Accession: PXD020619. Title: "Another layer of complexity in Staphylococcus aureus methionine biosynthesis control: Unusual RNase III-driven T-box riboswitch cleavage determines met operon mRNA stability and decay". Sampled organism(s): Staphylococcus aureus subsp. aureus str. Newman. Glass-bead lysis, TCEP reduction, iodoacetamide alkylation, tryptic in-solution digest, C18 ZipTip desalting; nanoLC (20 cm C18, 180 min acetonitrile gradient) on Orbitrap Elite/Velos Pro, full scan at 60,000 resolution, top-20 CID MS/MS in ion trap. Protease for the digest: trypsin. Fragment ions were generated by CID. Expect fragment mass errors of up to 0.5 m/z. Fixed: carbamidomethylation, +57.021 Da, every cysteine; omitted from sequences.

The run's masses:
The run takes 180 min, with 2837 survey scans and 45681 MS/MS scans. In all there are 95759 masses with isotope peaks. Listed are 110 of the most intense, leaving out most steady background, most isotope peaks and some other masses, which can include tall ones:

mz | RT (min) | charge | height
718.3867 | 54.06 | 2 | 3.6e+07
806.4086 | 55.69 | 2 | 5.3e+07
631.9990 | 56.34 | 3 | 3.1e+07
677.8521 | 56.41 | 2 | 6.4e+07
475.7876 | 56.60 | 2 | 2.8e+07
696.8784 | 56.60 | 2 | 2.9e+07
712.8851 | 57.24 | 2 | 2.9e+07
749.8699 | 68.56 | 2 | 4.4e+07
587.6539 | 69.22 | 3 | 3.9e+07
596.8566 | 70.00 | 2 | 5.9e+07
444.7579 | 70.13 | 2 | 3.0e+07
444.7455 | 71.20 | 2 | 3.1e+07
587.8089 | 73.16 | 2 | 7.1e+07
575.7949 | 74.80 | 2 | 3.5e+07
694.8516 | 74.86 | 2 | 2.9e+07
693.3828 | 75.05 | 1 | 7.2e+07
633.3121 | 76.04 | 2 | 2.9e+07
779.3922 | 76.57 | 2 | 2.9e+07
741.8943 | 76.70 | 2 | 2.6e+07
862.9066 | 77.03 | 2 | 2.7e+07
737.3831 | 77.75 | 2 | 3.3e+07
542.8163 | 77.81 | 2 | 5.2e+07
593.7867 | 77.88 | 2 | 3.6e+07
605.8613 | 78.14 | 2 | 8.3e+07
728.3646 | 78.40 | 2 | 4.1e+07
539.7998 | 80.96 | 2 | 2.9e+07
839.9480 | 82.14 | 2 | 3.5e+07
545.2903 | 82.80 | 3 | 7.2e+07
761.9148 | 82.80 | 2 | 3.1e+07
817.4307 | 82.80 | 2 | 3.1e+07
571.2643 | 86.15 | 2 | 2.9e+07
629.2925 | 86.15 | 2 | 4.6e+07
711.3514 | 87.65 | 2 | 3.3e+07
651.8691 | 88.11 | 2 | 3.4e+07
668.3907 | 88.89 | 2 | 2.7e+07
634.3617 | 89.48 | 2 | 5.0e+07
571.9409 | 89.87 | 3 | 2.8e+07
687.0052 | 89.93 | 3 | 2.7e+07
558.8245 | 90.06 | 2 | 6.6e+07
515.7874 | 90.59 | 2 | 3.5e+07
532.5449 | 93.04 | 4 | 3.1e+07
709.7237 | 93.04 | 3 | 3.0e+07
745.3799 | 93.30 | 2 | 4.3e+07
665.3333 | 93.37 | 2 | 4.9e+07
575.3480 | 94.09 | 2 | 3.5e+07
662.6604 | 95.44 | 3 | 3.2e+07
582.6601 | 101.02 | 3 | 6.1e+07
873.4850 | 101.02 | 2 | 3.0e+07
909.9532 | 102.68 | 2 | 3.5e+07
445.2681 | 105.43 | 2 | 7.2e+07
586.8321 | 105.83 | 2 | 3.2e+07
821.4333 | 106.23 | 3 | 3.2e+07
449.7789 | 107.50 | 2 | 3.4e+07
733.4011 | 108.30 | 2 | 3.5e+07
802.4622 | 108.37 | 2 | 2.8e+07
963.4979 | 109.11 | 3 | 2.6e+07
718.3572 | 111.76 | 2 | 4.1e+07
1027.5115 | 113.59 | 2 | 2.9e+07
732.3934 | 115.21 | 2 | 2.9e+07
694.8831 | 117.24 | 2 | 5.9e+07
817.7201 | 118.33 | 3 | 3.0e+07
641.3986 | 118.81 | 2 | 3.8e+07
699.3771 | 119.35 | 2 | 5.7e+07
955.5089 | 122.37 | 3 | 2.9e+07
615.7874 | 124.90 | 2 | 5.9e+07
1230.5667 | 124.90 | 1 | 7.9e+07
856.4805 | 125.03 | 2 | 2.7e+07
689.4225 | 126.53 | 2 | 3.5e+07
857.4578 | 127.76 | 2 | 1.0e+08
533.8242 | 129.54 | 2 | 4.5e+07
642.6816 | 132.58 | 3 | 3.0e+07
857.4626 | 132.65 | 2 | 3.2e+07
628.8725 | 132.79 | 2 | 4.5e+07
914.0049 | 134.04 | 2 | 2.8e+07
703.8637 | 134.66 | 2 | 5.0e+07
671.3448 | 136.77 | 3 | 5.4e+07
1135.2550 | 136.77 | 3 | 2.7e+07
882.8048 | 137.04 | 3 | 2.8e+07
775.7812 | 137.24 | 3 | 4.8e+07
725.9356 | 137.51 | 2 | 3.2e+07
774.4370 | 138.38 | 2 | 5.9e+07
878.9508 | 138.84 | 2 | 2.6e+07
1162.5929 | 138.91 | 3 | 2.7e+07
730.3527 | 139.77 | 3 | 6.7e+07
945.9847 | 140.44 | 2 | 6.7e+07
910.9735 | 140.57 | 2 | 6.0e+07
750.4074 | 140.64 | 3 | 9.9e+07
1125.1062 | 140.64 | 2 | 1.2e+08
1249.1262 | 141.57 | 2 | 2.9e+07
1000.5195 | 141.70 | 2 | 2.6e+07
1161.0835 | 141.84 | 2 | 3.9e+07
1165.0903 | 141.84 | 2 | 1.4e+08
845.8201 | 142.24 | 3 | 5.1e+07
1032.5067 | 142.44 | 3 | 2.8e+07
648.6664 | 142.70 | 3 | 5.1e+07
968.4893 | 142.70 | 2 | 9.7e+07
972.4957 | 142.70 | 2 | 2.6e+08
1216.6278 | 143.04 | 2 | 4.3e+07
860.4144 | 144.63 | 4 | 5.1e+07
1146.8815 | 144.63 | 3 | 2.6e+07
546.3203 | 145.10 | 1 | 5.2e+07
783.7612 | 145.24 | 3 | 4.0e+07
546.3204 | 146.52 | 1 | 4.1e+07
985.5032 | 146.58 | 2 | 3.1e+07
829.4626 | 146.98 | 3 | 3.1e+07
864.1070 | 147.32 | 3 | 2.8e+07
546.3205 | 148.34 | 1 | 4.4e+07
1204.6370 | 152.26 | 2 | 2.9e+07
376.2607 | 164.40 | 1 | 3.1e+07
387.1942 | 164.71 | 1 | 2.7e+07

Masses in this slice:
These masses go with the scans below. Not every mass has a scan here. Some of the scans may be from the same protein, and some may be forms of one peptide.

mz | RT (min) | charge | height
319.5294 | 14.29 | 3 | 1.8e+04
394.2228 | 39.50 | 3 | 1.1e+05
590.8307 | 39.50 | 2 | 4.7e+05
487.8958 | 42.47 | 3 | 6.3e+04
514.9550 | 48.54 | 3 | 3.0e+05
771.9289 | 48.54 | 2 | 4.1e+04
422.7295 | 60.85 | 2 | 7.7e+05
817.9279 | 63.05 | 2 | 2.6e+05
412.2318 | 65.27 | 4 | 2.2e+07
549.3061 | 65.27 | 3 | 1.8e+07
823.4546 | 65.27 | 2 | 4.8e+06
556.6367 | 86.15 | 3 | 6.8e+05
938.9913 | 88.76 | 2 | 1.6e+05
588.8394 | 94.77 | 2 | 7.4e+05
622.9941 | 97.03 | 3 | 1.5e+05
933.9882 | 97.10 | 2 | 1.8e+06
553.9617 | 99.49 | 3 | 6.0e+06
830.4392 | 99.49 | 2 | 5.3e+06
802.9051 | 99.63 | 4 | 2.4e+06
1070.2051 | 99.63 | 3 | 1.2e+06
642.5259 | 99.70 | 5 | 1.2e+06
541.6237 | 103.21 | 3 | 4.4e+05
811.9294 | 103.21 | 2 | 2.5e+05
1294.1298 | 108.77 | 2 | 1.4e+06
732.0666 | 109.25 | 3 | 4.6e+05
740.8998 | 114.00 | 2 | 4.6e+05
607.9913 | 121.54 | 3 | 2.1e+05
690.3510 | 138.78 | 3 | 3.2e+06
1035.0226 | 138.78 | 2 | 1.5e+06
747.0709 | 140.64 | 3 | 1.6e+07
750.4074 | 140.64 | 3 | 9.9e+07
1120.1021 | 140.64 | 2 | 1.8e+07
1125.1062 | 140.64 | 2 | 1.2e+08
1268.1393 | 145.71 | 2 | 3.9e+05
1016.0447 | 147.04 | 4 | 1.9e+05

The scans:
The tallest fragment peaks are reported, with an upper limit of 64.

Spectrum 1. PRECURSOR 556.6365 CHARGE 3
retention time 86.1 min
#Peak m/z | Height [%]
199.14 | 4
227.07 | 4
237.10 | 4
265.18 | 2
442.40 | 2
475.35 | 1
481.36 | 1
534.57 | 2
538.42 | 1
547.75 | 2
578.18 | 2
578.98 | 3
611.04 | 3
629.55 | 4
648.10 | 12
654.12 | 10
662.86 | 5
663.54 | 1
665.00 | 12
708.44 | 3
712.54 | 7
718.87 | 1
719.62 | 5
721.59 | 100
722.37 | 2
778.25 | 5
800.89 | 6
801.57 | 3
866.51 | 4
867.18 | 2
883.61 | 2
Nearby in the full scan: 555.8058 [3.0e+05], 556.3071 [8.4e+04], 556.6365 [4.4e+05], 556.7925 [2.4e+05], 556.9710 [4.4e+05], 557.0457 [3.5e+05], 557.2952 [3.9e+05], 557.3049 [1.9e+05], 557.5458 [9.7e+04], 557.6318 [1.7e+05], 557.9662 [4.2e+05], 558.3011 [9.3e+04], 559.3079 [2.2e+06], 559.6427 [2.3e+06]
Match: TAATPSEIGSTLIEAAK[Label:13C(6)15N(2)] [uncertain, 40%]
Identified fragments: b5 442.40, b15(2+) 721.59, y13-NH3(2+) 654.12

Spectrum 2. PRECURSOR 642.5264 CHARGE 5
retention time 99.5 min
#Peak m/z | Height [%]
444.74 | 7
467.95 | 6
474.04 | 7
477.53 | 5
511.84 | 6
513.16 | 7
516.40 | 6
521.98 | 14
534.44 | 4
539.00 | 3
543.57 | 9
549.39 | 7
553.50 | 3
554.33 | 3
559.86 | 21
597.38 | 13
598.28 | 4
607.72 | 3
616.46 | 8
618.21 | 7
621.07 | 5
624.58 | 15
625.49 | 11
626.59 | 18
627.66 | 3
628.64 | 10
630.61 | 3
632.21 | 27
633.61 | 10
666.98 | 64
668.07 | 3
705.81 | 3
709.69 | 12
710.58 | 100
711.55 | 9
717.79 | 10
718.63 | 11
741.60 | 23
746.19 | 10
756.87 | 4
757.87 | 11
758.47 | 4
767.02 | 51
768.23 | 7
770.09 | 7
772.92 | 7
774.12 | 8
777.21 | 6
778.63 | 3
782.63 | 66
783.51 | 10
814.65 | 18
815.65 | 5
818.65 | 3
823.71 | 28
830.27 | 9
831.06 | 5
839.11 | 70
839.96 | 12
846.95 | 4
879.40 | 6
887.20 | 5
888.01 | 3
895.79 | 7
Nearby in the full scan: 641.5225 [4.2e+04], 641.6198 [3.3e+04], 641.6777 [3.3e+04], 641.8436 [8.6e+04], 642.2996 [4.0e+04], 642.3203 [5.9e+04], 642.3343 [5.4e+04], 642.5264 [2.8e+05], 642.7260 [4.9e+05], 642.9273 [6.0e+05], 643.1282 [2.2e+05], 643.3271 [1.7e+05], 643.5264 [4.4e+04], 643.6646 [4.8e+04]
Match: NNGGGHLNHSLFWELLSPNSEEK[Label:13C(6)15N(2)]GTVVEK[Label:13C(6)15N(2)] [probable, 90%]
Identified fragments: y12(2+) 666.98, y13(2+) 710.58, y14(2+) 767.02, y15(2+) 823.71, b13(2+) 717.79, b14(2+) 782.63, b15(2+) 839.11, b15(3+) 559.86, b17(3+) 626.59, b7-H2O 632.21

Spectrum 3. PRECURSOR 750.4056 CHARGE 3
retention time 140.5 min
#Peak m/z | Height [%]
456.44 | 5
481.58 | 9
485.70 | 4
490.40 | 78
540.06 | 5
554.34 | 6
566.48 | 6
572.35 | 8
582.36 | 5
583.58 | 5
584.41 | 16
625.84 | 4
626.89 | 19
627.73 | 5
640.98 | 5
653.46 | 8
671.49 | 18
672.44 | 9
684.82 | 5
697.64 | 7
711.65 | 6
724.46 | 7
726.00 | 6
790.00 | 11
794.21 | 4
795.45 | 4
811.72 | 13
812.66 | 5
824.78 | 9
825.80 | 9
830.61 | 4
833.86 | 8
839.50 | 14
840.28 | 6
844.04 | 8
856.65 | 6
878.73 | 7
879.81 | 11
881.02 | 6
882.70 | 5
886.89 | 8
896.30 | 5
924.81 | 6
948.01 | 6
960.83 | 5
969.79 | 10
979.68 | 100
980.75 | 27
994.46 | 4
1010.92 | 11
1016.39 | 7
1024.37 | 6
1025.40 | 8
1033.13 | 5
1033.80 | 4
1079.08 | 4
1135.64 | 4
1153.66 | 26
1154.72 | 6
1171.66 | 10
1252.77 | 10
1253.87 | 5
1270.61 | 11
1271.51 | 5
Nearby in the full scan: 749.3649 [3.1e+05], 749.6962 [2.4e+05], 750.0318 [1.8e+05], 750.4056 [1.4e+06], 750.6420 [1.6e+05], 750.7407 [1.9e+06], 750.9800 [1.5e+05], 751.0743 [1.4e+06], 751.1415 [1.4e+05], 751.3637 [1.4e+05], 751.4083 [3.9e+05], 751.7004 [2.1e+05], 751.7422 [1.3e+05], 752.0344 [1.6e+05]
Match: SIEEIVANLDSVPANIQTAVR[Label:13C(6)15N(4)] [secure, 99%]
Identified fragments: y4 456.44, y5 584.41, y7 811.72, y8 882.70, y9 979.68, y9(2+) 490.40, y10(2+) 540.06, y11(2+) 583.58, y12(2+) 640.98, y15(2+) 790.00, y17(2+) 896.30, y18(2+) 960.83, y19(2+) 1025.40, b5 572.35, b6 671.49, b8 856.65, b11 1171.66, b12 1270.61, b20(2+) 1033.13, y5-H2O 566.48, b5-H2O 554.34, b6-H2O 653.46, b7-H2O 724.46, b11-H2O 1153.66, b12-H2O 1252.77, b12-H2O(2+) 626.89, b16-H2O(2+) 824.78, b8-NH3 or y16(2+) 839.50, b6+i 672.44, y7+i 812.66, y9+i 980.75, b11-H2O+i 1154.72, b12-H2O+i 1253.87, b12+i 1271.51

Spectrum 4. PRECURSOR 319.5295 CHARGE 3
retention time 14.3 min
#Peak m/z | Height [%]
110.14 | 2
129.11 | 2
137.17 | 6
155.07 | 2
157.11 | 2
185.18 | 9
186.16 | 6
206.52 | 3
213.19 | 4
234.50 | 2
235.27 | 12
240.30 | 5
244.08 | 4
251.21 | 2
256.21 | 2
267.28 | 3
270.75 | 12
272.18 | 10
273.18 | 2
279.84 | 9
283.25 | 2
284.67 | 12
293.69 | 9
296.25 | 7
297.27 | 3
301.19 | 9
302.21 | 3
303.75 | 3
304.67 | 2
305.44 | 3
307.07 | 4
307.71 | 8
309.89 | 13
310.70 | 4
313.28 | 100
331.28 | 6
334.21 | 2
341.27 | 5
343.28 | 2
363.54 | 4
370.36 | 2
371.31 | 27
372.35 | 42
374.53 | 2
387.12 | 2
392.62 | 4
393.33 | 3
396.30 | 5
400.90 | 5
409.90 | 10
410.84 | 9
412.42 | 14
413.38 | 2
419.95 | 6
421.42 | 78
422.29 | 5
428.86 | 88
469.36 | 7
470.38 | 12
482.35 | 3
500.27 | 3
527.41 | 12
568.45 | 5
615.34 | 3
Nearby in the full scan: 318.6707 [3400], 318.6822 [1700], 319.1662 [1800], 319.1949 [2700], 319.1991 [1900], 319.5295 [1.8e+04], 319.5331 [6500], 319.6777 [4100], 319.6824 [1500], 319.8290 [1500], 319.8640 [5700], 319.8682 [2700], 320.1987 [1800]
Match: K[Label:13C(6)15N(2)]GHVGVVSR[Label:13C(6)15N(4)] [secure, 99%]
Identified fragments: y1 185.18, y2 272.18, y3 371.31, y4 470.38, y5 527.41, b3 331.28, b6(2+) 293.69, b5-H2O(2+) 235.27, b6-H2O(2+) 284.67, imm H 110.14

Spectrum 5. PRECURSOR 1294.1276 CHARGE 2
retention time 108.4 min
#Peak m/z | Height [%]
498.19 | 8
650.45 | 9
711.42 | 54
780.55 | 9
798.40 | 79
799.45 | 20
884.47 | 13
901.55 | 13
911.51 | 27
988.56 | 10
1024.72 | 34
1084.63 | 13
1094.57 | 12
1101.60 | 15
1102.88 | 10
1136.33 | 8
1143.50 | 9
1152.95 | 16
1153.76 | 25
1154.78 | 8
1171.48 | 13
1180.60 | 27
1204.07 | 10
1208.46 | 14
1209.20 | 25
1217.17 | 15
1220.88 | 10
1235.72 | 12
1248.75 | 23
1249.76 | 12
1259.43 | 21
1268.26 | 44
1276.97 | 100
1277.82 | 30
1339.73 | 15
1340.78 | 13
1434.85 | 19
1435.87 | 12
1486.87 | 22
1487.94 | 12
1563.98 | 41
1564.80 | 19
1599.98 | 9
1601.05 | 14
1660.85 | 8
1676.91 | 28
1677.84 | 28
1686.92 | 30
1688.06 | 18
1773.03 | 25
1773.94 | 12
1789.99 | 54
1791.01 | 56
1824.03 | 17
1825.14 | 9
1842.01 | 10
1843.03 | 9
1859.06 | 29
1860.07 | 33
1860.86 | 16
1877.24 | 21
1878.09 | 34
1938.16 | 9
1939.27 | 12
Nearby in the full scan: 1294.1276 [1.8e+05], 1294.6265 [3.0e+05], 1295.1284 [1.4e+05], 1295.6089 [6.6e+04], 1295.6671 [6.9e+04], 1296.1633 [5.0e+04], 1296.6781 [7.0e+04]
Match: NNGGGHLNHSLFWELLSPNSEEK[Label:13C(6)15N(2)] [secure, 99%]
Identified fragments: y6 711.42, y7 798.40, y8 911.51, y9 1024.72, y10 1153.76, y11 1339.73, y12 1486.87, y13 1599.98, y14 1686.92, y15 1824.03, y16 1938.16, y18(2+) 1094.57, b7 650.45, b9 901.55, b10 988.56, b11 1101.60, b12 1248.75, b13 1434.85, b14 1563.98, b15 1676.91, b16 1789.99, y7-H2O 780.55, b9-NH3 884.47, b11-NH3 1084.63, b16-NH3 1773.03, b17-H2O 1859.06, y7+i 799.45, y10+i 1154.78, b12+i 1249.76, y11+i 1340.78, b13+i 1435.87, y12+i 1487.94, b14+i 1564.80, b15+i 1677.84, y14+i 1688.06, b16-NH3+i 1773.94, b16+i 1791.01, y15+i 1825.14, b17-H2O+i 1860.07, y16+i 1939.27

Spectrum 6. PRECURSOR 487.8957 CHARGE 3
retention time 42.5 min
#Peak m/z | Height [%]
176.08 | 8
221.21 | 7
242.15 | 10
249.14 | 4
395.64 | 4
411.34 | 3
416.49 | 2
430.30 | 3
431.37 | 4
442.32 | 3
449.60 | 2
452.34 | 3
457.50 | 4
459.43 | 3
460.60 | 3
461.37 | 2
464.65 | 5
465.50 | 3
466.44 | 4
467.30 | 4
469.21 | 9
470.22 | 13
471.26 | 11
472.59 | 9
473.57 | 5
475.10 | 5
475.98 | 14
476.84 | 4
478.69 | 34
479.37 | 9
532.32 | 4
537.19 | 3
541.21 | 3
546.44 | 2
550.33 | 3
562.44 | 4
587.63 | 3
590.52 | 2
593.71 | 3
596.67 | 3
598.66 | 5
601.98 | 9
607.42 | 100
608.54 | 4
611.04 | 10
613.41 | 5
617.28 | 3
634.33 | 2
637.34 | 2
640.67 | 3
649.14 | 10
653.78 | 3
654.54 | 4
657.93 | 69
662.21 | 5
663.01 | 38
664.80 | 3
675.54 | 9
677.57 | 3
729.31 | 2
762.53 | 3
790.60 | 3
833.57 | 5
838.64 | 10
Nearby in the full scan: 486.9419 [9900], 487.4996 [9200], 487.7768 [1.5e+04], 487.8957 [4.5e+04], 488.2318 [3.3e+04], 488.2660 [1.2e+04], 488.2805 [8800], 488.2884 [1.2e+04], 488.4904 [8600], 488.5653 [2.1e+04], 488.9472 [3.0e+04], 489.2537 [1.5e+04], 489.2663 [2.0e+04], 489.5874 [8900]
Match: FTNEHGYEIESK[Label:13C(6)15N(2)] [secure, 99%]
Identified fragments: y2 242.15, y5 613.41, y7 833.57, y9(2+) 550.33, y10(2+) 607.42, y11(2+) 657.93, b2 249.14, b10(2+) 611.04, y11-H2O(2+) 649.14, b10-H2O(2+) 601.98, a2 221.21

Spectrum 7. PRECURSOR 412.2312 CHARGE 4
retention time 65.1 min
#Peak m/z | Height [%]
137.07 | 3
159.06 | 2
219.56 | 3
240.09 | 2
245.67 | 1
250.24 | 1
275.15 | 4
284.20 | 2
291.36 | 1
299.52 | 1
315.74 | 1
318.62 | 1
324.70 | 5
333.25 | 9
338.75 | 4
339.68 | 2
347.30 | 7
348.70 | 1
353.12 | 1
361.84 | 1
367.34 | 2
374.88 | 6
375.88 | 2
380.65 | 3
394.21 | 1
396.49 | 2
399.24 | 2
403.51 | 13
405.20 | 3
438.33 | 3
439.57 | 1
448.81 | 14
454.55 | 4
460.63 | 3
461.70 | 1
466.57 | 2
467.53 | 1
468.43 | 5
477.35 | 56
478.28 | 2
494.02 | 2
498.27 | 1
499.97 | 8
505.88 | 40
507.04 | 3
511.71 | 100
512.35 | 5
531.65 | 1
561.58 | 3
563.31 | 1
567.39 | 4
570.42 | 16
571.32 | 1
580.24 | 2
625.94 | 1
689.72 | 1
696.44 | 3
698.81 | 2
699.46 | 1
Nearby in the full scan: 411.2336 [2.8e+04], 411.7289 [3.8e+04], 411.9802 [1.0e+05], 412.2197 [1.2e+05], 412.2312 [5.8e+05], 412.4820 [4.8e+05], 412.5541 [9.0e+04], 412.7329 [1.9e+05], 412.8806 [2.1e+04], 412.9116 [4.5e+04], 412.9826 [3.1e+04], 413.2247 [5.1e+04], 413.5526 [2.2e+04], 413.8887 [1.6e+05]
Match: IK[Label:13C(6)15N(2)]EQWGSLEEFK[Label:13C(6)15N(2)]K[Label:13C(6)15N(2)] [secure, 99%]
Identified fragments: y3 438.33, y4 567.39, y5 696.44, y6(2+) 405.20, y7(2+) 448.81, y8(2+) 477.35, y9(2+) 570.42, y12(3+) 511.71, b5(2+) 347.30, y12-H2O(3+) 505.88, imm W 159.06

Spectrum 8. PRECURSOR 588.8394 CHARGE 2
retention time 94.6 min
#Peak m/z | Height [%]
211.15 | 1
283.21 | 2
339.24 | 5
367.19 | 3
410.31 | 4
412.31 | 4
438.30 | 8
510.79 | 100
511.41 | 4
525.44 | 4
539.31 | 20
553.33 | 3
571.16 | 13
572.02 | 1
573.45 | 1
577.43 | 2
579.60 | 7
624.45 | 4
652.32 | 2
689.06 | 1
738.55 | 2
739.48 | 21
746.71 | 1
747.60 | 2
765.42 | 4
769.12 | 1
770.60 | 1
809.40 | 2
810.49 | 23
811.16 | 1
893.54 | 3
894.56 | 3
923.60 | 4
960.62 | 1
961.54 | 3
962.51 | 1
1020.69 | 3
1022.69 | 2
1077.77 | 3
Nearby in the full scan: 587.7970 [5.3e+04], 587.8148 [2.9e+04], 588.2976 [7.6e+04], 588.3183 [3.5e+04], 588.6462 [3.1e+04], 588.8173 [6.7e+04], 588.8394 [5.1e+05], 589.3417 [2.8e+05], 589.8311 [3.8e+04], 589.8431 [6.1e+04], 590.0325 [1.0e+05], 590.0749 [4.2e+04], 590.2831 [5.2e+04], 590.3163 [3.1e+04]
Match: VGPLADVLEGAK[Label:13C(6)15N(2)] [secure, 99%]
Identified fragments: y3 283.21, y4 412.31, y5 525.44, y7 739.48, y8 810.49, y10 1020.69, y10(2+) 510.79, y11 1077.77, y11(2+) 539.31, b4 367.19, b5 438.30, b6 553.33, b7 652.32, b8 765.42, b9 894.56, b11 1022.69, a4 339.24, a5 410.31

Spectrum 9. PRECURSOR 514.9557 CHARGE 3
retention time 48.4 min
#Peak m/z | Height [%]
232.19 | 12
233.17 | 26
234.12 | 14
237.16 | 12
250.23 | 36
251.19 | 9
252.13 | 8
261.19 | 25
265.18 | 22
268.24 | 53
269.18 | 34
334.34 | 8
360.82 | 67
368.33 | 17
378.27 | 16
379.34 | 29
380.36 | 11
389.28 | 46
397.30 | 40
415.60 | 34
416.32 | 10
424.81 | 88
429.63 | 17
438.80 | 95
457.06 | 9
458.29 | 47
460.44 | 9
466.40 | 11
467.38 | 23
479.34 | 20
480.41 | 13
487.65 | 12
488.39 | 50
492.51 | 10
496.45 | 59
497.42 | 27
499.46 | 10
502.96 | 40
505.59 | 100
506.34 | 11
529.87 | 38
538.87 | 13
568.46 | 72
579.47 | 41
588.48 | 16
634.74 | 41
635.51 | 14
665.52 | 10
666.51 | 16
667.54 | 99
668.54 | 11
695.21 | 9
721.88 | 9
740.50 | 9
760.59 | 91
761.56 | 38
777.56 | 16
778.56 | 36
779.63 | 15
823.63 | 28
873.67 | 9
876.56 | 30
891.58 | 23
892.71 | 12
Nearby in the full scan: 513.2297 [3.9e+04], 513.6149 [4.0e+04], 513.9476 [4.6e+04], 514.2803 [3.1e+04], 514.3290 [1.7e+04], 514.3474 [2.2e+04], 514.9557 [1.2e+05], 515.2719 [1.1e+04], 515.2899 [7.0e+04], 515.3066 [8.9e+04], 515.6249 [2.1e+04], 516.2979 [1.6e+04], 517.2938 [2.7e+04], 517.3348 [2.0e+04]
Match: R[Label:13C(6)15N(4)]PGHFDGVVTVVNK[Label:13C(6)15N(2)] [secure, 99%]
Identified fragments: y3 368.33, y4 467.38, y5 568.46, y6 667.54, y6(2+) 334.34, y8 823.63, b4 458.29, b6(2+) 360.82, b7 777.56, b7(2+) 389.28, b8 876.56, b8(2+) 438.80, b9(2+) 488.39, b10(2+) 538.87, b11(2+) 588.48, b13(2+) 695.21, y6+i 668.54

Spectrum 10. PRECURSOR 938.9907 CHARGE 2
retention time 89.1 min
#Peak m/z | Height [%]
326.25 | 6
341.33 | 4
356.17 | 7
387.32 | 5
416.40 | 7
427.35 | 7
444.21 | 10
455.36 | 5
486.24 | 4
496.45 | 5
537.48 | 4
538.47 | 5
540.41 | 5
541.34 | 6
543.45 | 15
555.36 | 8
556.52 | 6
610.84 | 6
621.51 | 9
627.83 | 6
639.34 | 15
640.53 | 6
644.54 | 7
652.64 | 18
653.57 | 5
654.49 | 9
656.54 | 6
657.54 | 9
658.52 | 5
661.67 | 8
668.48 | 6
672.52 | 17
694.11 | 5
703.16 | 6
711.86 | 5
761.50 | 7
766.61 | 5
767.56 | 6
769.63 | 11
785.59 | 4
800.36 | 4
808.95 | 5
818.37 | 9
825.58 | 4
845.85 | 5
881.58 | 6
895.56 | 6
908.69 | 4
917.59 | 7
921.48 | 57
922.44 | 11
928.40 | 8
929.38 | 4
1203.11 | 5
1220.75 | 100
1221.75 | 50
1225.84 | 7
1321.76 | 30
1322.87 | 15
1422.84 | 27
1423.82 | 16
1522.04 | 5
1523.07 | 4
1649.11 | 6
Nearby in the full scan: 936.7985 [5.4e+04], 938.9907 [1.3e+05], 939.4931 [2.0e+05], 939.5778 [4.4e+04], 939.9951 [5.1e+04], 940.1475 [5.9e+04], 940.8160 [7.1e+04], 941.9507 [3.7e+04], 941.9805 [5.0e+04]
Match: LEIVTTPNQDNPLTEGK[Label:13C(6)15N(2)] [favoured, 70%]; alternatively LEIVTTPNQDNPITEGK[Label:13C(6)15N(2)] [outside chance, 30%]
Leucine and isoleucine cannot be told apart here.
Identified fragments (top candidate): y3 341.33, y5 555.36, y6 652.64, y7 766.61, y8 881.58, y11 1220.75, y12 1321.76, y12(2+) 661.67, y13 1422.84, y14 1522.04, y14(2+) 761.50, y15(2+) 818.37, b3 356.17, b4 455.36, b6 657.54, b11 1225.84, y5-H2O 537.48, b6-H2O 639.34, a4 427.35, b6-H2O+i 640.53, y6+i 653.57, b6+i 658.52, y11+i 1221.75, y13+i 1423.82, y14+i 1523.07

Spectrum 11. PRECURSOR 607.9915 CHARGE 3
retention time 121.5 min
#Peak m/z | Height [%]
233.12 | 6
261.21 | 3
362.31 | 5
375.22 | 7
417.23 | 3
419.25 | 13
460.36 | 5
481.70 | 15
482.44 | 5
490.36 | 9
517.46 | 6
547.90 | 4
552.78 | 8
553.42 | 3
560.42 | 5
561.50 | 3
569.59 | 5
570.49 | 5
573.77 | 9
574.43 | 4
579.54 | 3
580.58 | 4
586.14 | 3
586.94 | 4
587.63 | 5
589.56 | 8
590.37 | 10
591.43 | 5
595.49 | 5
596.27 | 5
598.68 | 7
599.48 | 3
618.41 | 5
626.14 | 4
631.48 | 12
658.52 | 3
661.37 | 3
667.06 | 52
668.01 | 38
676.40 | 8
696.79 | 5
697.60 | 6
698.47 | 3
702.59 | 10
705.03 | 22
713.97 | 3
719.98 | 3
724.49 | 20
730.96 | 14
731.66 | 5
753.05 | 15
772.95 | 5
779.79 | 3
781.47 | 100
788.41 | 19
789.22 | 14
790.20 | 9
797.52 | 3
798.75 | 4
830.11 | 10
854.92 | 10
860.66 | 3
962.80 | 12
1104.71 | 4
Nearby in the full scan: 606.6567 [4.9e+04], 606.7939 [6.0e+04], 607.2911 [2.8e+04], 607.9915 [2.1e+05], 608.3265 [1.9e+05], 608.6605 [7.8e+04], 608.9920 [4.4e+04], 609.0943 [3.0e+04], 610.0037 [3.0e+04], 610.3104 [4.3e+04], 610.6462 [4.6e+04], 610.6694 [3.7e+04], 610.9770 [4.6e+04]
Match: LFNIVMPDYAYFGK[Label:13C(6)15N(2)]K[Label:13C(6)15N(2)] [secure, 99%]
Identified fragments: y5 658.52, y9 1104.71, y9(2+) 552.78, y10(2+) 618.41, y12(2+) 724.49, y13(2+) 781.47, y14(2+) 854.92, b2 261.21, b3 375.22, b10-H2O(2+) 573.77, a2 233.12

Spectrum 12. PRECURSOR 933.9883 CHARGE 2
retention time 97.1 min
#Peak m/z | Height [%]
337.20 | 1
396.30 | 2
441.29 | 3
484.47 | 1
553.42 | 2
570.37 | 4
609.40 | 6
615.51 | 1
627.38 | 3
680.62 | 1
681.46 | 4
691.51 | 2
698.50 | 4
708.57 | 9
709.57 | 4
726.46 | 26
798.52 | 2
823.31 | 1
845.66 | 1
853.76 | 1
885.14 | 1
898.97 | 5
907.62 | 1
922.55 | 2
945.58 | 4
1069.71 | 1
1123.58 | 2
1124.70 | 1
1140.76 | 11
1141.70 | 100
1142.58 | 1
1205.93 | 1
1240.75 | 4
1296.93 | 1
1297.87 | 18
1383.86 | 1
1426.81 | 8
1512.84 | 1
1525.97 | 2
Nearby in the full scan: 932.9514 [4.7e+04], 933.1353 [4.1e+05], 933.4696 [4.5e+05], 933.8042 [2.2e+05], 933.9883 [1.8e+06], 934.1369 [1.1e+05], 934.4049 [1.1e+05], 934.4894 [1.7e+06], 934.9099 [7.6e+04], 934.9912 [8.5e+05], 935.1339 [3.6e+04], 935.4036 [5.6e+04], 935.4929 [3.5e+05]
Match: GGQVVEGVPVFNTVEEAK[Label:13C(6)15N(2)] [secure, 99%]
Identified fragments: y7 798.52, y8 945.58, y10 1141.70, y11 1240.75, y12 1297.87, y13 1426.81, y14 1525.97, b5 441.29, b6 570.37, b7 627.38, b8 726.46, b10 922.55, b11 1069.71, b14 1383.86, b15 1512.84, b6-NH3 553.42, b7-H2O 609.40, b8-H2O 708.57, a8 698.50, y10+i 1142.58

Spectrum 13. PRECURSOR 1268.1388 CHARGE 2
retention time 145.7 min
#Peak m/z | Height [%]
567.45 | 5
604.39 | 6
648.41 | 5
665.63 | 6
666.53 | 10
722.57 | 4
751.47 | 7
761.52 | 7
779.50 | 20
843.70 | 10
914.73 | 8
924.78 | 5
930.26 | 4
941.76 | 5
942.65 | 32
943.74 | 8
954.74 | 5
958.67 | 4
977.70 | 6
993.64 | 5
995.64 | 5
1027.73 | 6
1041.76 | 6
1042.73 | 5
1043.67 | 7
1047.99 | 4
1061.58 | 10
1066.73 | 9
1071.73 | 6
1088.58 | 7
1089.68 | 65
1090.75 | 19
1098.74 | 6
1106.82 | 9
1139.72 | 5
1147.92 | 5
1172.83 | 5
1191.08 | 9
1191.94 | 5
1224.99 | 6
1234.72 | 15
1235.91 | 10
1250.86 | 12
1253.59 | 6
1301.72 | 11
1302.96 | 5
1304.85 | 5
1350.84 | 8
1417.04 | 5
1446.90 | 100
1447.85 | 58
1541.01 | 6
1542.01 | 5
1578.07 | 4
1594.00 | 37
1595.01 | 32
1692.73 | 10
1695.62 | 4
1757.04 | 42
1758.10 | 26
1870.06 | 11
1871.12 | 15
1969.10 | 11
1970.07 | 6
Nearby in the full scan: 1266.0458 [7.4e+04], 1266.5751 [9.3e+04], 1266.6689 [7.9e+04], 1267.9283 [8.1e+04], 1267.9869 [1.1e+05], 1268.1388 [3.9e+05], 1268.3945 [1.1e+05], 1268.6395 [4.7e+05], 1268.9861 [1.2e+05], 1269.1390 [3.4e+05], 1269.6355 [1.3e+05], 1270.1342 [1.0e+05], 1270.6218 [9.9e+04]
Match: K[Label:13C(6)15N(2)]GDVEEIYFPDFEDYILLWK[Label:13C(6)15N(2)] [secure, 99%]
Identified fragments: y4 567.45, y6 843.70, y7 958.67, y9 1234.72, y11 1446.90, y12 1594.00, y13 1757.04, y14 1870.06, b6 666.53, b7 779.50, b8 942.65, b9 1089.68, b11 1301.72, b14 1692.73, b16 1969.10, y7-NH3 941.76, b6-H2O 648.41, b7-H2O 761.52, b9-H2O 1071.73, a7 751.47, a8 914.73, a9 1061.58, b19(2+) or y19-H2O(2+) 1191.08, b8+i 943.74, b9+i 1090.75, y9+i 1235.91, y11+i 1447.85, y12+i 1595.01, y13+i 1758.10, y14+i 1871.12, b16+i 1970.07

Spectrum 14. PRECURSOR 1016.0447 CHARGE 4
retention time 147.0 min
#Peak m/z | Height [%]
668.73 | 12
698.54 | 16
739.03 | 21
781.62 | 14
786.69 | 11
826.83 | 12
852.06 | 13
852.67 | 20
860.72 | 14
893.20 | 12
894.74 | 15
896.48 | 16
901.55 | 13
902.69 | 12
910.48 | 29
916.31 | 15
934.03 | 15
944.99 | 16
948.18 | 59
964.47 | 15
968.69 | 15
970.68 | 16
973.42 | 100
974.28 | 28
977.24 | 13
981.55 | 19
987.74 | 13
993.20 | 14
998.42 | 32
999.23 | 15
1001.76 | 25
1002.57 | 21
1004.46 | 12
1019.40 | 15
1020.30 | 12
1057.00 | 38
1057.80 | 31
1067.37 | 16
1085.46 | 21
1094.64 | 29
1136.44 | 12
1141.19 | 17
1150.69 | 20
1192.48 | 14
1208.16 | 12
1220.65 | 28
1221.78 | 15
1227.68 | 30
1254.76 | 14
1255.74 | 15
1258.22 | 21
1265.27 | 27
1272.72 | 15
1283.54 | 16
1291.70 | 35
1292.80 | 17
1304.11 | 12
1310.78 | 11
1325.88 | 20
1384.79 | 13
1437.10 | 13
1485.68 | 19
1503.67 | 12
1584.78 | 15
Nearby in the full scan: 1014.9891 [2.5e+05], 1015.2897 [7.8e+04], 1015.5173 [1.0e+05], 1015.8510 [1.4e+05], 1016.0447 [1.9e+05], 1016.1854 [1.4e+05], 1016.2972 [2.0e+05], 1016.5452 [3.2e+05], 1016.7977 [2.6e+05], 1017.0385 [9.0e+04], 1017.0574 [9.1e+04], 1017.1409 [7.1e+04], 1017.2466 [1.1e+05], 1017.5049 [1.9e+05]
Match: IENK[Label:13C(6)15N(2)]DATGYINHLLQLIGPSISQQQAYYIIDGLLDK[Label:13C(6)15N(2)] [probable, 90%]
Identified fragments: y7 781.62, y8 894.74, y10 1220.65, y11 1291.70, b11 1227.68, b17(2+) 973.42, b18(2+) 1001.76, b26(3+) 948.18, b28(3+) 1057.00, y10+i 1221.78

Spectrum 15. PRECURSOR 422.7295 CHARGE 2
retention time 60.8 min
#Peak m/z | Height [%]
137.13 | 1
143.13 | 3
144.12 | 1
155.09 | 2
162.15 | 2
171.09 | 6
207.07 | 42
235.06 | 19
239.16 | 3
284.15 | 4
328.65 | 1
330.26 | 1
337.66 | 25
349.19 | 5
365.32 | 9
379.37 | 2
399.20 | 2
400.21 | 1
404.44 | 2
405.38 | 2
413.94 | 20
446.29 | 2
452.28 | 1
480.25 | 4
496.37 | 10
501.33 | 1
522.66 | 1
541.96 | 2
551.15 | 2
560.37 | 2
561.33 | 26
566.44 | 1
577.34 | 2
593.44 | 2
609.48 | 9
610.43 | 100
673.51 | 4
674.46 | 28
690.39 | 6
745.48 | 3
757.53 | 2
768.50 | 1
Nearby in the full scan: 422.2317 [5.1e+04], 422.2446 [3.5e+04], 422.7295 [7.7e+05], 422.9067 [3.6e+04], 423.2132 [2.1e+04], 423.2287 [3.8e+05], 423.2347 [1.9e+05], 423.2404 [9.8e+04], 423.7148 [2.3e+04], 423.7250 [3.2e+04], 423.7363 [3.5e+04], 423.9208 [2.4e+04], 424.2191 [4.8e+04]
Match: SFNMPIK[Label:13C(6)15N(2)] [secure, 99%]
Identified fragments: y1 155.09, y3 365.32, y4 496.37, y5 610.43, b2 235.06, b3 349.19, b4 480.25, b5 577.34, b6 690.39, b5-NH3 560.37, b6-NH3 673.51, a2 207.07, precursor-H2O(2+) 413.94

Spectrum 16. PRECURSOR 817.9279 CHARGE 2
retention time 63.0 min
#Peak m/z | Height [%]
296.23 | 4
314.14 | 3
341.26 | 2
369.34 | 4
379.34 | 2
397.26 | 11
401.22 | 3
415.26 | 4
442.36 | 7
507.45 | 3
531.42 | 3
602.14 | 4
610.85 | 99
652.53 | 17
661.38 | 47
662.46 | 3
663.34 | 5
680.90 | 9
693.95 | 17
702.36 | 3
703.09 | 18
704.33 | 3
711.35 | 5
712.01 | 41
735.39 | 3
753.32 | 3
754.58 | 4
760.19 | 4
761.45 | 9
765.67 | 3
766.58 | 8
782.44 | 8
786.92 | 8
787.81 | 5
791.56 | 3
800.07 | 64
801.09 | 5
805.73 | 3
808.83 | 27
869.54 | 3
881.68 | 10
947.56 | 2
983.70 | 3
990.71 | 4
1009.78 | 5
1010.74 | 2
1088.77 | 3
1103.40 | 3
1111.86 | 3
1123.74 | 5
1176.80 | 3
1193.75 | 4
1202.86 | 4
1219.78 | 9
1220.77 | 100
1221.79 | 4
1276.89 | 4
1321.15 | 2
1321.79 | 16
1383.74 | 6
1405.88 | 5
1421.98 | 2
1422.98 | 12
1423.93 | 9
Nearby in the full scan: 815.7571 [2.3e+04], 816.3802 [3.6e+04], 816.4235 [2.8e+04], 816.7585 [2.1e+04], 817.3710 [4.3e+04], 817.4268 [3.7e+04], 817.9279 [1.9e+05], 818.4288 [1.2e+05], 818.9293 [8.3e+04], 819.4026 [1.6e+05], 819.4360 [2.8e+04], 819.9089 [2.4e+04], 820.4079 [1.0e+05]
Match: IVTTPNQDNPLTEGK[Label:13C(6)15N(2)] [favoured, 70%]; alternatively IVTTPNQDNPITEGK[Label:13C(6)15N(2)] [outside chance, 30%]
Leucine and isoleucine cannot be told apart here.
Identified fragments (top candidate): y3 341.26, y4 442.36, y6 652.53, y7 766.58, y8 881.68, y9 1009.78, y10 1123.74, y11 1220.77, y11(2+) 610.85, y12 1321.79, y12(2+) 661.38, y13 1422.98, y13(2+) 712.01, y14(2+) 761.45, b4 415.26, b7 754.58, b8 869.54, b9 983.70, b11 1193.75, y13-H2O(2+) 703.09, b4-H2O 397.26, b11-NH3 1176.80, b12-H2O 1276.89, precursor-H2O(2+) 808.83, y9+i 1010.74, y11+i 1221.79

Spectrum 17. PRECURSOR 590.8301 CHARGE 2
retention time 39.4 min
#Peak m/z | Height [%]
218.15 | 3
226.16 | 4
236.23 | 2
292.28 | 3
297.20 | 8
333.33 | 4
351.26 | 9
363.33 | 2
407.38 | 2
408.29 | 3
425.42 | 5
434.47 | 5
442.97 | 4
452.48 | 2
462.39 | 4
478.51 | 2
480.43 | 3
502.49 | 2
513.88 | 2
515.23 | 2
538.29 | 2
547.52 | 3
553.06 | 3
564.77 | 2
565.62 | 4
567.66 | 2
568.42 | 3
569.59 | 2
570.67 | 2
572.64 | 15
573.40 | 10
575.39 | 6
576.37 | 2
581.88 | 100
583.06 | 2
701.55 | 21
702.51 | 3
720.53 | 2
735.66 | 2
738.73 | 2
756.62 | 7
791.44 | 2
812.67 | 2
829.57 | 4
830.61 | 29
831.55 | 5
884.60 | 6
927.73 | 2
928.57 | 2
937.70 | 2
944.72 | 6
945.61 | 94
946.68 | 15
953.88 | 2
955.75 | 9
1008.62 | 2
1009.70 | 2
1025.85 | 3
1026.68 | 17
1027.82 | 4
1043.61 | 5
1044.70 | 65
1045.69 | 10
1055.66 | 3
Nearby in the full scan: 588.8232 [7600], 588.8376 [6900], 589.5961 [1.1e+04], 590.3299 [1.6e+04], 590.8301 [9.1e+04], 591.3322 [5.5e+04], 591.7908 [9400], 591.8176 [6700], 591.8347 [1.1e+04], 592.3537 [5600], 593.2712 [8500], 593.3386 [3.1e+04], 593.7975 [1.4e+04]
Match: K[Label:13C(6)15N(2)]VDELYQAAK[Label:13C(6)15N(2)] [secure, 99%]
Identified fragments: y2 226.16, y3 297.20, y4 425.42, y6 701.55, y7 830.61, y8 945.61, y9 1044.70, b2 236.23, b3 351.26, b4 480.43, b6 756.62, b7 884.60, b8 955.75, b9 1026.68, y4-NH3 408.29, y8-NH3 928.57, b3-H2O 333.33, b4-H2O 462.39, b5-H2O 575.39, b8-H2O 937.70, b9-H2O 1008.62, b9-NH3 1009.70, a4 452.48, precursor-H2O(2+) 581.88, y6+i 702.51, y7+i 831.55, y8+i 946.68, b9+i 1027.82, y9+i 1045.69

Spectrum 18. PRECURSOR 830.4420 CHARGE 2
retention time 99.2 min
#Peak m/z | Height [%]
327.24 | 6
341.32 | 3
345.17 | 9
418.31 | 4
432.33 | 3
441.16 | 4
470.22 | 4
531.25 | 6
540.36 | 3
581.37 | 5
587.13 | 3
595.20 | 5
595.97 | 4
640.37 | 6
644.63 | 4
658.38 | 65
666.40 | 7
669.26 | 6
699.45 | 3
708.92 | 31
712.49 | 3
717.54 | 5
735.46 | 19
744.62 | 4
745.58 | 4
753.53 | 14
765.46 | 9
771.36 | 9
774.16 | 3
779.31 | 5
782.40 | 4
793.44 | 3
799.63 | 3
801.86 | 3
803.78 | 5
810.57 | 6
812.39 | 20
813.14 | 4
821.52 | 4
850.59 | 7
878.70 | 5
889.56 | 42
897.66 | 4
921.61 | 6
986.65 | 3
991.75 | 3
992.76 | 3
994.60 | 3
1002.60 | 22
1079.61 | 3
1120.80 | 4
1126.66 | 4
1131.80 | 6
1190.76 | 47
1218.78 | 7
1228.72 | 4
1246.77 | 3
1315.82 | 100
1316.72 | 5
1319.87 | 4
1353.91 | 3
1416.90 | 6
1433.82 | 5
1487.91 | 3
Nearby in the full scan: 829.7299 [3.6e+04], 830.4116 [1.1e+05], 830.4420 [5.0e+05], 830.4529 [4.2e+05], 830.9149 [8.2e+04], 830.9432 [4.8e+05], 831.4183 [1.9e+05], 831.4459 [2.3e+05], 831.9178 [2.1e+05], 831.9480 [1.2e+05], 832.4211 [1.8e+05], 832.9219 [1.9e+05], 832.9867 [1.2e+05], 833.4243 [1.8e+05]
Match: TAATPSEIGSTLIEAAK [secure, 99%]
Identified fragments: y4 418.31, y5 531.25, y6 644.63, y7 745.58, y9 889.56, y10 1002.60, y11 1131.80, y12 1218.78, y13 1315.82, y14 1416.90, y14(2+) 708.92, y15 1487.91, y15(2+) 744.62, b4 345.17, b7 658.38, b8 771.36, y15-H2O(2+) 735.46, b4-H2O 327.24, b7-H2O 640.37, b8-H2O 753.53, b9-H2O 810.57, precursor-H2O(2+) 821.52, y13+i 1316.72

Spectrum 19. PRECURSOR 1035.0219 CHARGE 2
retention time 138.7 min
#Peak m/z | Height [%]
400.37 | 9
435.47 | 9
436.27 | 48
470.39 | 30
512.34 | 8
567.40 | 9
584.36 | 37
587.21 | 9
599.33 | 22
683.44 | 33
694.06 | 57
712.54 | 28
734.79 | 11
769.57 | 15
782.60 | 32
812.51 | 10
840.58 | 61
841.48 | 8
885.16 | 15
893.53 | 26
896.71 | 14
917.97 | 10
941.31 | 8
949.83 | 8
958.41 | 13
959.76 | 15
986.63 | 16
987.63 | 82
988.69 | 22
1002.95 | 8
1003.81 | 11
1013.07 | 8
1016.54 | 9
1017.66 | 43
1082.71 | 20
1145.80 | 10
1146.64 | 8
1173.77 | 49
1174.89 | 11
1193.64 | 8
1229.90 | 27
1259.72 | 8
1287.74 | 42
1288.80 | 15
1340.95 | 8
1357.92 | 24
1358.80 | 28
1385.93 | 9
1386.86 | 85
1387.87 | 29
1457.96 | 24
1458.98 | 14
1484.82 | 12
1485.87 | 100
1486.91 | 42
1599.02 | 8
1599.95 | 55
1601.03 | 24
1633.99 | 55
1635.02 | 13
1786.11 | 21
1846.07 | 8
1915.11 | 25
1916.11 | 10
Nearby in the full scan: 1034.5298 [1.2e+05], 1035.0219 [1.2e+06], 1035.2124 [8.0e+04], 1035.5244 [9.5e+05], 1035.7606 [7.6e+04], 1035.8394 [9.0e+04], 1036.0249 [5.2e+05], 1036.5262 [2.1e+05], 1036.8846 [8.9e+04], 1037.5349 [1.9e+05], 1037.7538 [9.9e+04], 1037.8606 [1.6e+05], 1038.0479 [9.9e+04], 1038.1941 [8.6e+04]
Match: R[Label:13C(6)15N(4)]PDYINAFWNVVNWEK[Label:13C(6)15N(2)] [secure, 99%]
Identified fragments: y3 470.39, y4 584.36, y5 683.44, y6 782.60, y7 896.71, y8 1082.71, y9 1229.90, b6 769.57, b7 840.58, b8 987.63, b9 1173.77, b10 1287.74, b11 1386.86, b11(2+) 694.06, b12 1485.87, b13 1599.95, b14 1786.11, b15 1915.11, y4-NH3 567.40, a7 812.51, a10 1259.72, a11 1358.80, b7+i 841.48, b8+i 988.69, b9+i 1174.89, b10+i 1288.80, b11+i 1387.87, b12+i 1486.91, b13+i 1601.03, b15+i 1916.11

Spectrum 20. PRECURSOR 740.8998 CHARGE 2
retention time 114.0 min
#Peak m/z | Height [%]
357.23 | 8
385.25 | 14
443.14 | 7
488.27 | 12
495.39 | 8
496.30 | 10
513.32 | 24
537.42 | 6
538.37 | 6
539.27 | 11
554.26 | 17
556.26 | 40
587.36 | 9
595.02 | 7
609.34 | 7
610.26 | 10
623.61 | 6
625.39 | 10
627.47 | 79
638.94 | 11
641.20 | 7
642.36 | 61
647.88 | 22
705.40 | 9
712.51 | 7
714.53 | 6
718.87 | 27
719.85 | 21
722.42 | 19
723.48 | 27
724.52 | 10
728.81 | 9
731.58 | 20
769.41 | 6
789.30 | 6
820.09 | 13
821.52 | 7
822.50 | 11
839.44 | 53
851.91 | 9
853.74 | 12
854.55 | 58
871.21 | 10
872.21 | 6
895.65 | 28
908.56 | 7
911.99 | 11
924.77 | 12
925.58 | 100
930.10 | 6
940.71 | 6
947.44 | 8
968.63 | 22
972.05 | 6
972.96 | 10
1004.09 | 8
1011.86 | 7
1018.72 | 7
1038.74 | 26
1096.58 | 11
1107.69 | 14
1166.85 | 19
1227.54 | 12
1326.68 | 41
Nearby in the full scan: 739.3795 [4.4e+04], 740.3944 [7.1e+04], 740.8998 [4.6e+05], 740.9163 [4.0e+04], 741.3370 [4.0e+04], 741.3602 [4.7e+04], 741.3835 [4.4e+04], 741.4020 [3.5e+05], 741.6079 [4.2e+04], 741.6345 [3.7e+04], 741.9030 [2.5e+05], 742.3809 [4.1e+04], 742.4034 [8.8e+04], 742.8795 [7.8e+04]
Match: DAQQLAIVEQMVK[Label:13C(6)15N(2)] [secure, 99%]
Identified fragments: y3 385.25, y4 513.32, y5 642.36, y7 854.55, y8 925.58, y9 1038.74, y11(2+) 647.88, b4 443.14, b5 556.26, b6 627.47, b8 839.44, b9 968.63, b10 1096.58, b11 1227.54, b12 1326.68, y4-H2O 495.39, y4-NH3 496.30, y5-NH3 625.39, y8-NH3 908.56, b5-H2O 538.37, b5-NH3 539.27, b6-H2O 609.34, b6-NH3 610.26, b7-H2O 722.42, b8-H2O 821.52, b8-NH3 822.50, a7 712.51, b7-NH3 or y6-H2O 723.48

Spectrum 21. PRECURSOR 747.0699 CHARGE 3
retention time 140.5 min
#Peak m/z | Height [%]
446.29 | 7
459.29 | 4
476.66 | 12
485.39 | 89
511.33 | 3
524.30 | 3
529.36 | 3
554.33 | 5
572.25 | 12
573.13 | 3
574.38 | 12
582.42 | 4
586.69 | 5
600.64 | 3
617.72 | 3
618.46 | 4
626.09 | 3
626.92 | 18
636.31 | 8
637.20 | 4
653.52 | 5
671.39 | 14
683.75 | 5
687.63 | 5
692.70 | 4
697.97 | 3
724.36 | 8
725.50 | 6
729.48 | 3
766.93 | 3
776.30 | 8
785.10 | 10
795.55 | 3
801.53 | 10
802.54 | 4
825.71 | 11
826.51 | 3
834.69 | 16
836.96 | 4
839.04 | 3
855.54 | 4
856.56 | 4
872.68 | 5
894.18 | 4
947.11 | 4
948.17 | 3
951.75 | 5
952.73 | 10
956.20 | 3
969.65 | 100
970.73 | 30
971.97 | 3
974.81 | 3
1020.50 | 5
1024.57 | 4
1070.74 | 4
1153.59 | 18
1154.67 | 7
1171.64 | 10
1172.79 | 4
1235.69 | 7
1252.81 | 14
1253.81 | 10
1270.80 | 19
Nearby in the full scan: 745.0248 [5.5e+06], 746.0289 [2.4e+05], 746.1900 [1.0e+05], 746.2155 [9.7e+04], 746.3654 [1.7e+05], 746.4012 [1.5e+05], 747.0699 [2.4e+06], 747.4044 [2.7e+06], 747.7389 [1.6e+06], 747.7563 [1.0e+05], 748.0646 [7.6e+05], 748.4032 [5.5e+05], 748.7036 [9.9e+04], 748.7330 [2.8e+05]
Compared with scan 3, this peptide measures about 10.01 Da lighter. The peaks in common include that scan's b5, b6, b8 and b11. Shifted by that mass: that scan's y4 to 446.29, y5 to 574.38, y7 to 801.53, y8 to 872.68, y9 to 969.65.
Match: SIEEIVANLDSVPANIQTAVR [secure, 99%]
Identified fragments: y4 446.29, y5 574.38, y7 801.53, y8 872.68, y9 969.65, y15(2+) 785.10, y16(2+) 834.69, b4 459.29, b5 572.25, b6 671.39, b8 856.56, b11 1171.64, y8-NH3 855.54, y16-H2O(2+) 825.71, b5-H2O 554.33, b11-H2O 1153.59, y9(2+) or b9(2+) 485.39, b12-H2O(2+) or y12-H2O(2+) 626.92, y12 or b12 1270.80, b5+i 573.13, y7+i 802.54, y9+i 970.73, b11-H2O+i 1154.67, b11+i 1172.79

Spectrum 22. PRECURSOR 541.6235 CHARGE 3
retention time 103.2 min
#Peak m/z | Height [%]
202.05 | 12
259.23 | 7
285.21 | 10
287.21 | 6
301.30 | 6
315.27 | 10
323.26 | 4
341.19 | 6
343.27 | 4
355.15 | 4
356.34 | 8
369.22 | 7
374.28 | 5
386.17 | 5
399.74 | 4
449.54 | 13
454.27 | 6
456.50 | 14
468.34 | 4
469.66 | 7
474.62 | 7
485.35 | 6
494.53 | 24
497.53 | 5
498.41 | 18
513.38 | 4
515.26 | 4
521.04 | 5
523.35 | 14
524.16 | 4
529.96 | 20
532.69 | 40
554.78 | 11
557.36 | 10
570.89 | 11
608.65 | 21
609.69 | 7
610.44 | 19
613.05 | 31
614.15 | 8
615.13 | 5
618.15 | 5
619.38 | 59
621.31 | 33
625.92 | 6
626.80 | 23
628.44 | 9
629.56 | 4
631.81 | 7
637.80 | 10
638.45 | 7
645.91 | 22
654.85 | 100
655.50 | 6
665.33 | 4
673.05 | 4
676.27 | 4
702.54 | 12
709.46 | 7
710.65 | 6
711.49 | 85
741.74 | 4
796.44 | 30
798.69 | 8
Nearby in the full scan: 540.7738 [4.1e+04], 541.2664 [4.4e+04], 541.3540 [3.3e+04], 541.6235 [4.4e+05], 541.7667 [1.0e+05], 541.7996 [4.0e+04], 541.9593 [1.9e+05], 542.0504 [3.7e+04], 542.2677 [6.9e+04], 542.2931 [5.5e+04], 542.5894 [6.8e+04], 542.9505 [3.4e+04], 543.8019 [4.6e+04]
Match: SNLAELGHIMTLASR[Label:13C(6)15N(4)] [secure, 99%]
Identified fragments: y4 456.50, y5 557.36, y9(2+) 498.41, y10(2+) 554.78, y11(2+) 619.38, y12(2+) 654.85, y13(2+) 711.49, b2 202.05, b3 315.27, b4 386.17, b5 515.26, b6 628.44, b9(2+) 468.34, y12-H2O(2+) 645.91, y13-H2O(2+) 702.54, a3 287.21, b6-H2O or y11-H2O(2+) 610.44, b6+i 629.56

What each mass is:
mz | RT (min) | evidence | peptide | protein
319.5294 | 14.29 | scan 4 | K[Label:13C(6)15N(2)]GHVGVVSR[Label:13C(6)15N(4)] | sucD
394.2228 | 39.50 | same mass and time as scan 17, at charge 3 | K[Label:13C(6)15N(2)]VDELYQAAK[Label:13C(6)15N(2)] | a variant or close relative of sodA
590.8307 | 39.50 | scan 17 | K[Label:13C(6)15N(2)]VDELYQAAK[Label:13C(6)15N(2)] | a variant or close relative of sodA
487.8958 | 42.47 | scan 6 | FTNEHGYEIESK[Label:13C(6)15N(2)] | ctsR
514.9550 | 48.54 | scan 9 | R[Label:13C(6)15N(4)]PGHFDGVVTVVNK[Label:13C(6)15N(2)] | panC
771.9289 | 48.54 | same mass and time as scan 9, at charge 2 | R[Label:13C(6)15N(4)]PGHFDGVVTVVNK[Label:13C(6)15N(2)] | panC
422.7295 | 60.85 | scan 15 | SFNMPIK[Label:13C(6)15N(2)] | SAV1176 (or a close relative)
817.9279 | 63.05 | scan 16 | IVTTPNQDNPLTEGK[Label:13C(6)15N(2)] (I or L uncertain) | sodA (or a close relative)
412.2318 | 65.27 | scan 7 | IK[Label:13C(6)15N(2)]EQWGSLEEFK[Label:13C(6)15N(2)]K[Label:13C(6)15N(2)] | sodA
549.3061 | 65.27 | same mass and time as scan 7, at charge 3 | IK[Label:13C(6)15N(2)]EQWGSLEEFK[Label:13C(6)15N(2)]K[Label:13C(6)15N(2)] | sodA
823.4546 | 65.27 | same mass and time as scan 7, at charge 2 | IK[Label:13C(6)15N(2)]EQWGSLEEFK[Label:13C(6)15N(2)]K[Label:13C(6)15N(2)] | sodA
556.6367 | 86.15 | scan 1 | TAATPSEIGSTLIEAAK[Label:13C(6)15N(2)] (only a guess) | sucD, if the peptide is right
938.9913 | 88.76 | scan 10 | LEIVTTPNQDNPLTEGK[Label:13C(6)15N(2)] (I or L uncertain) | sodA (or a close relative)
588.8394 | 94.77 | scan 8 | VGPLADVLEGAK[Label:13C(6)15N(2)] | panC
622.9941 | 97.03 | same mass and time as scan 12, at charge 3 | GGQVVEGVPVFNTVEEAK[Label:13C(6)15N(2)] | sucD
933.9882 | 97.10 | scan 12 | GGQVVEGVPVFNTVEEAK[Label:13C(6)15N(2)] | sucD
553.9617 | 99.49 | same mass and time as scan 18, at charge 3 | TAATPSEIGSTLIEAAK | sucD
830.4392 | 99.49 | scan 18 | TAATPSEIGSTLIEAAK | sucD
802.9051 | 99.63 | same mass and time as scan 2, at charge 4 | NNGGGHLNHSLFWELLSPNSEEK[Label:13C(6)15N(2)]GTVVEK[Label:13C(6)15N(2)] | sodA
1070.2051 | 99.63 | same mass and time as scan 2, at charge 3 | NNGGGHLNHSLFWELLSPNSEEK[Label:13C(6)15N(2)]GTVVEK[Label:13C(6)15N(2)] | sodA
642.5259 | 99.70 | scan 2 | NNGGGHLNHSLFWELLSPNSEEK[Label:13C(6)15N(2)]GTVVEK[Label:13C(6)15N(2)] | sodA
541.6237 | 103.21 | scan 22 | SNLAELGHIMTLASR[Label:13C(6)15N(4)] | dagK
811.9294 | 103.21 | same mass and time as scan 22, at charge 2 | SNLAELGHIMTLASR[Label:13C(6)15N(4)] | dagK
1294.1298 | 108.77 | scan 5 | NNGGGHLNHSLFWELLSPNSEEK[Label:13C(6)15N(2)] | sodA
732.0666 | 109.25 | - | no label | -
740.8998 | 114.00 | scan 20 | DAQQLAIVEQMVK[Label:13C(6)15N(2)] | panC
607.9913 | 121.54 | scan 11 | LFNIVMPDYAYFGK[Label:13C(6)15N(2)]K[Label:13C(6)15N(2)] | panC
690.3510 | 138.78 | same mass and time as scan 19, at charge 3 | R[Label:13C(6)15N(4)]PDYINAFWNVVNWEK[Label:13C(6)15N(2)] | a variant or close relative of sodA
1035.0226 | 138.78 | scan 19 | R[Label:13C(6)15N(4)]PDYINAFWNVVNWEK[Label:13C(6)15N(2)] | a variant or close relative of sodA
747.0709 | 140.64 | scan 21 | SIEEIVANLDSVPANIQTAVR | sodA
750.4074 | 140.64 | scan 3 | SIEEIVANLDSVPANIQTAVR[Label:13C(6)15N(4)] | sodA
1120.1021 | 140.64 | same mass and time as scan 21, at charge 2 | SIEEIVANLDSVPANIQTAVR | sodA
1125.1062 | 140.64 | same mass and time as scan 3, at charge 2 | SIEEIVANLDSVPANIQTAVR[Label:13C(6)15N(4)] | sodA
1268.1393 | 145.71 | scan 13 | K[Label:13C(6)15N(2)]GDVEEIYFPDFEDYILLWK[Label:13C(6)15N(2)] | SAV1176 (or a close relative)
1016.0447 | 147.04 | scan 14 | IENK[Label:13C(6)15N(2)]DATGYINHLLQLIGPSISQQQAYYIIDGLLDK[Label:13C(6)15N(2)] | ctsR

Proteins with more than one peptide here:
- Scans 2, 3, 5, 7, 10, 16, 17, 19 and 21: 8 peptides of Superoxide dismutase [Mn/Fe] 1 (sodA, P0A0J1) or of its close relatives.
- Scans 4, 12 and 18: 3 peptides of Succinate--CoA ligase [ADP-forming] subunit alpha (sucD, P66866). These scans cover residues 44-61, 145-153 and 273-289 of its 302 residues. Scan 1 may belong here too.
- Scans 6 and 14: 2 peptides of Transcriptional regulator CtsR (ctsR, Q99W81). These scans cover residues 50-61 and 73-108 of its 153 residues.
- Scans 8, 9, 11 and 20: 4 peptides of Pantothenate synthetase (panC, A6QK85). These scans cover residues 110-163 of its 283 residues.
- Scans 13 and 15: 2 peptides of Uncharacterized N-acetyltransferase SAV1176 (SAV1176, Q931T2). These scans cover residues 65-84 and 106-112 of its 148 residues. Each could also come from a close relative.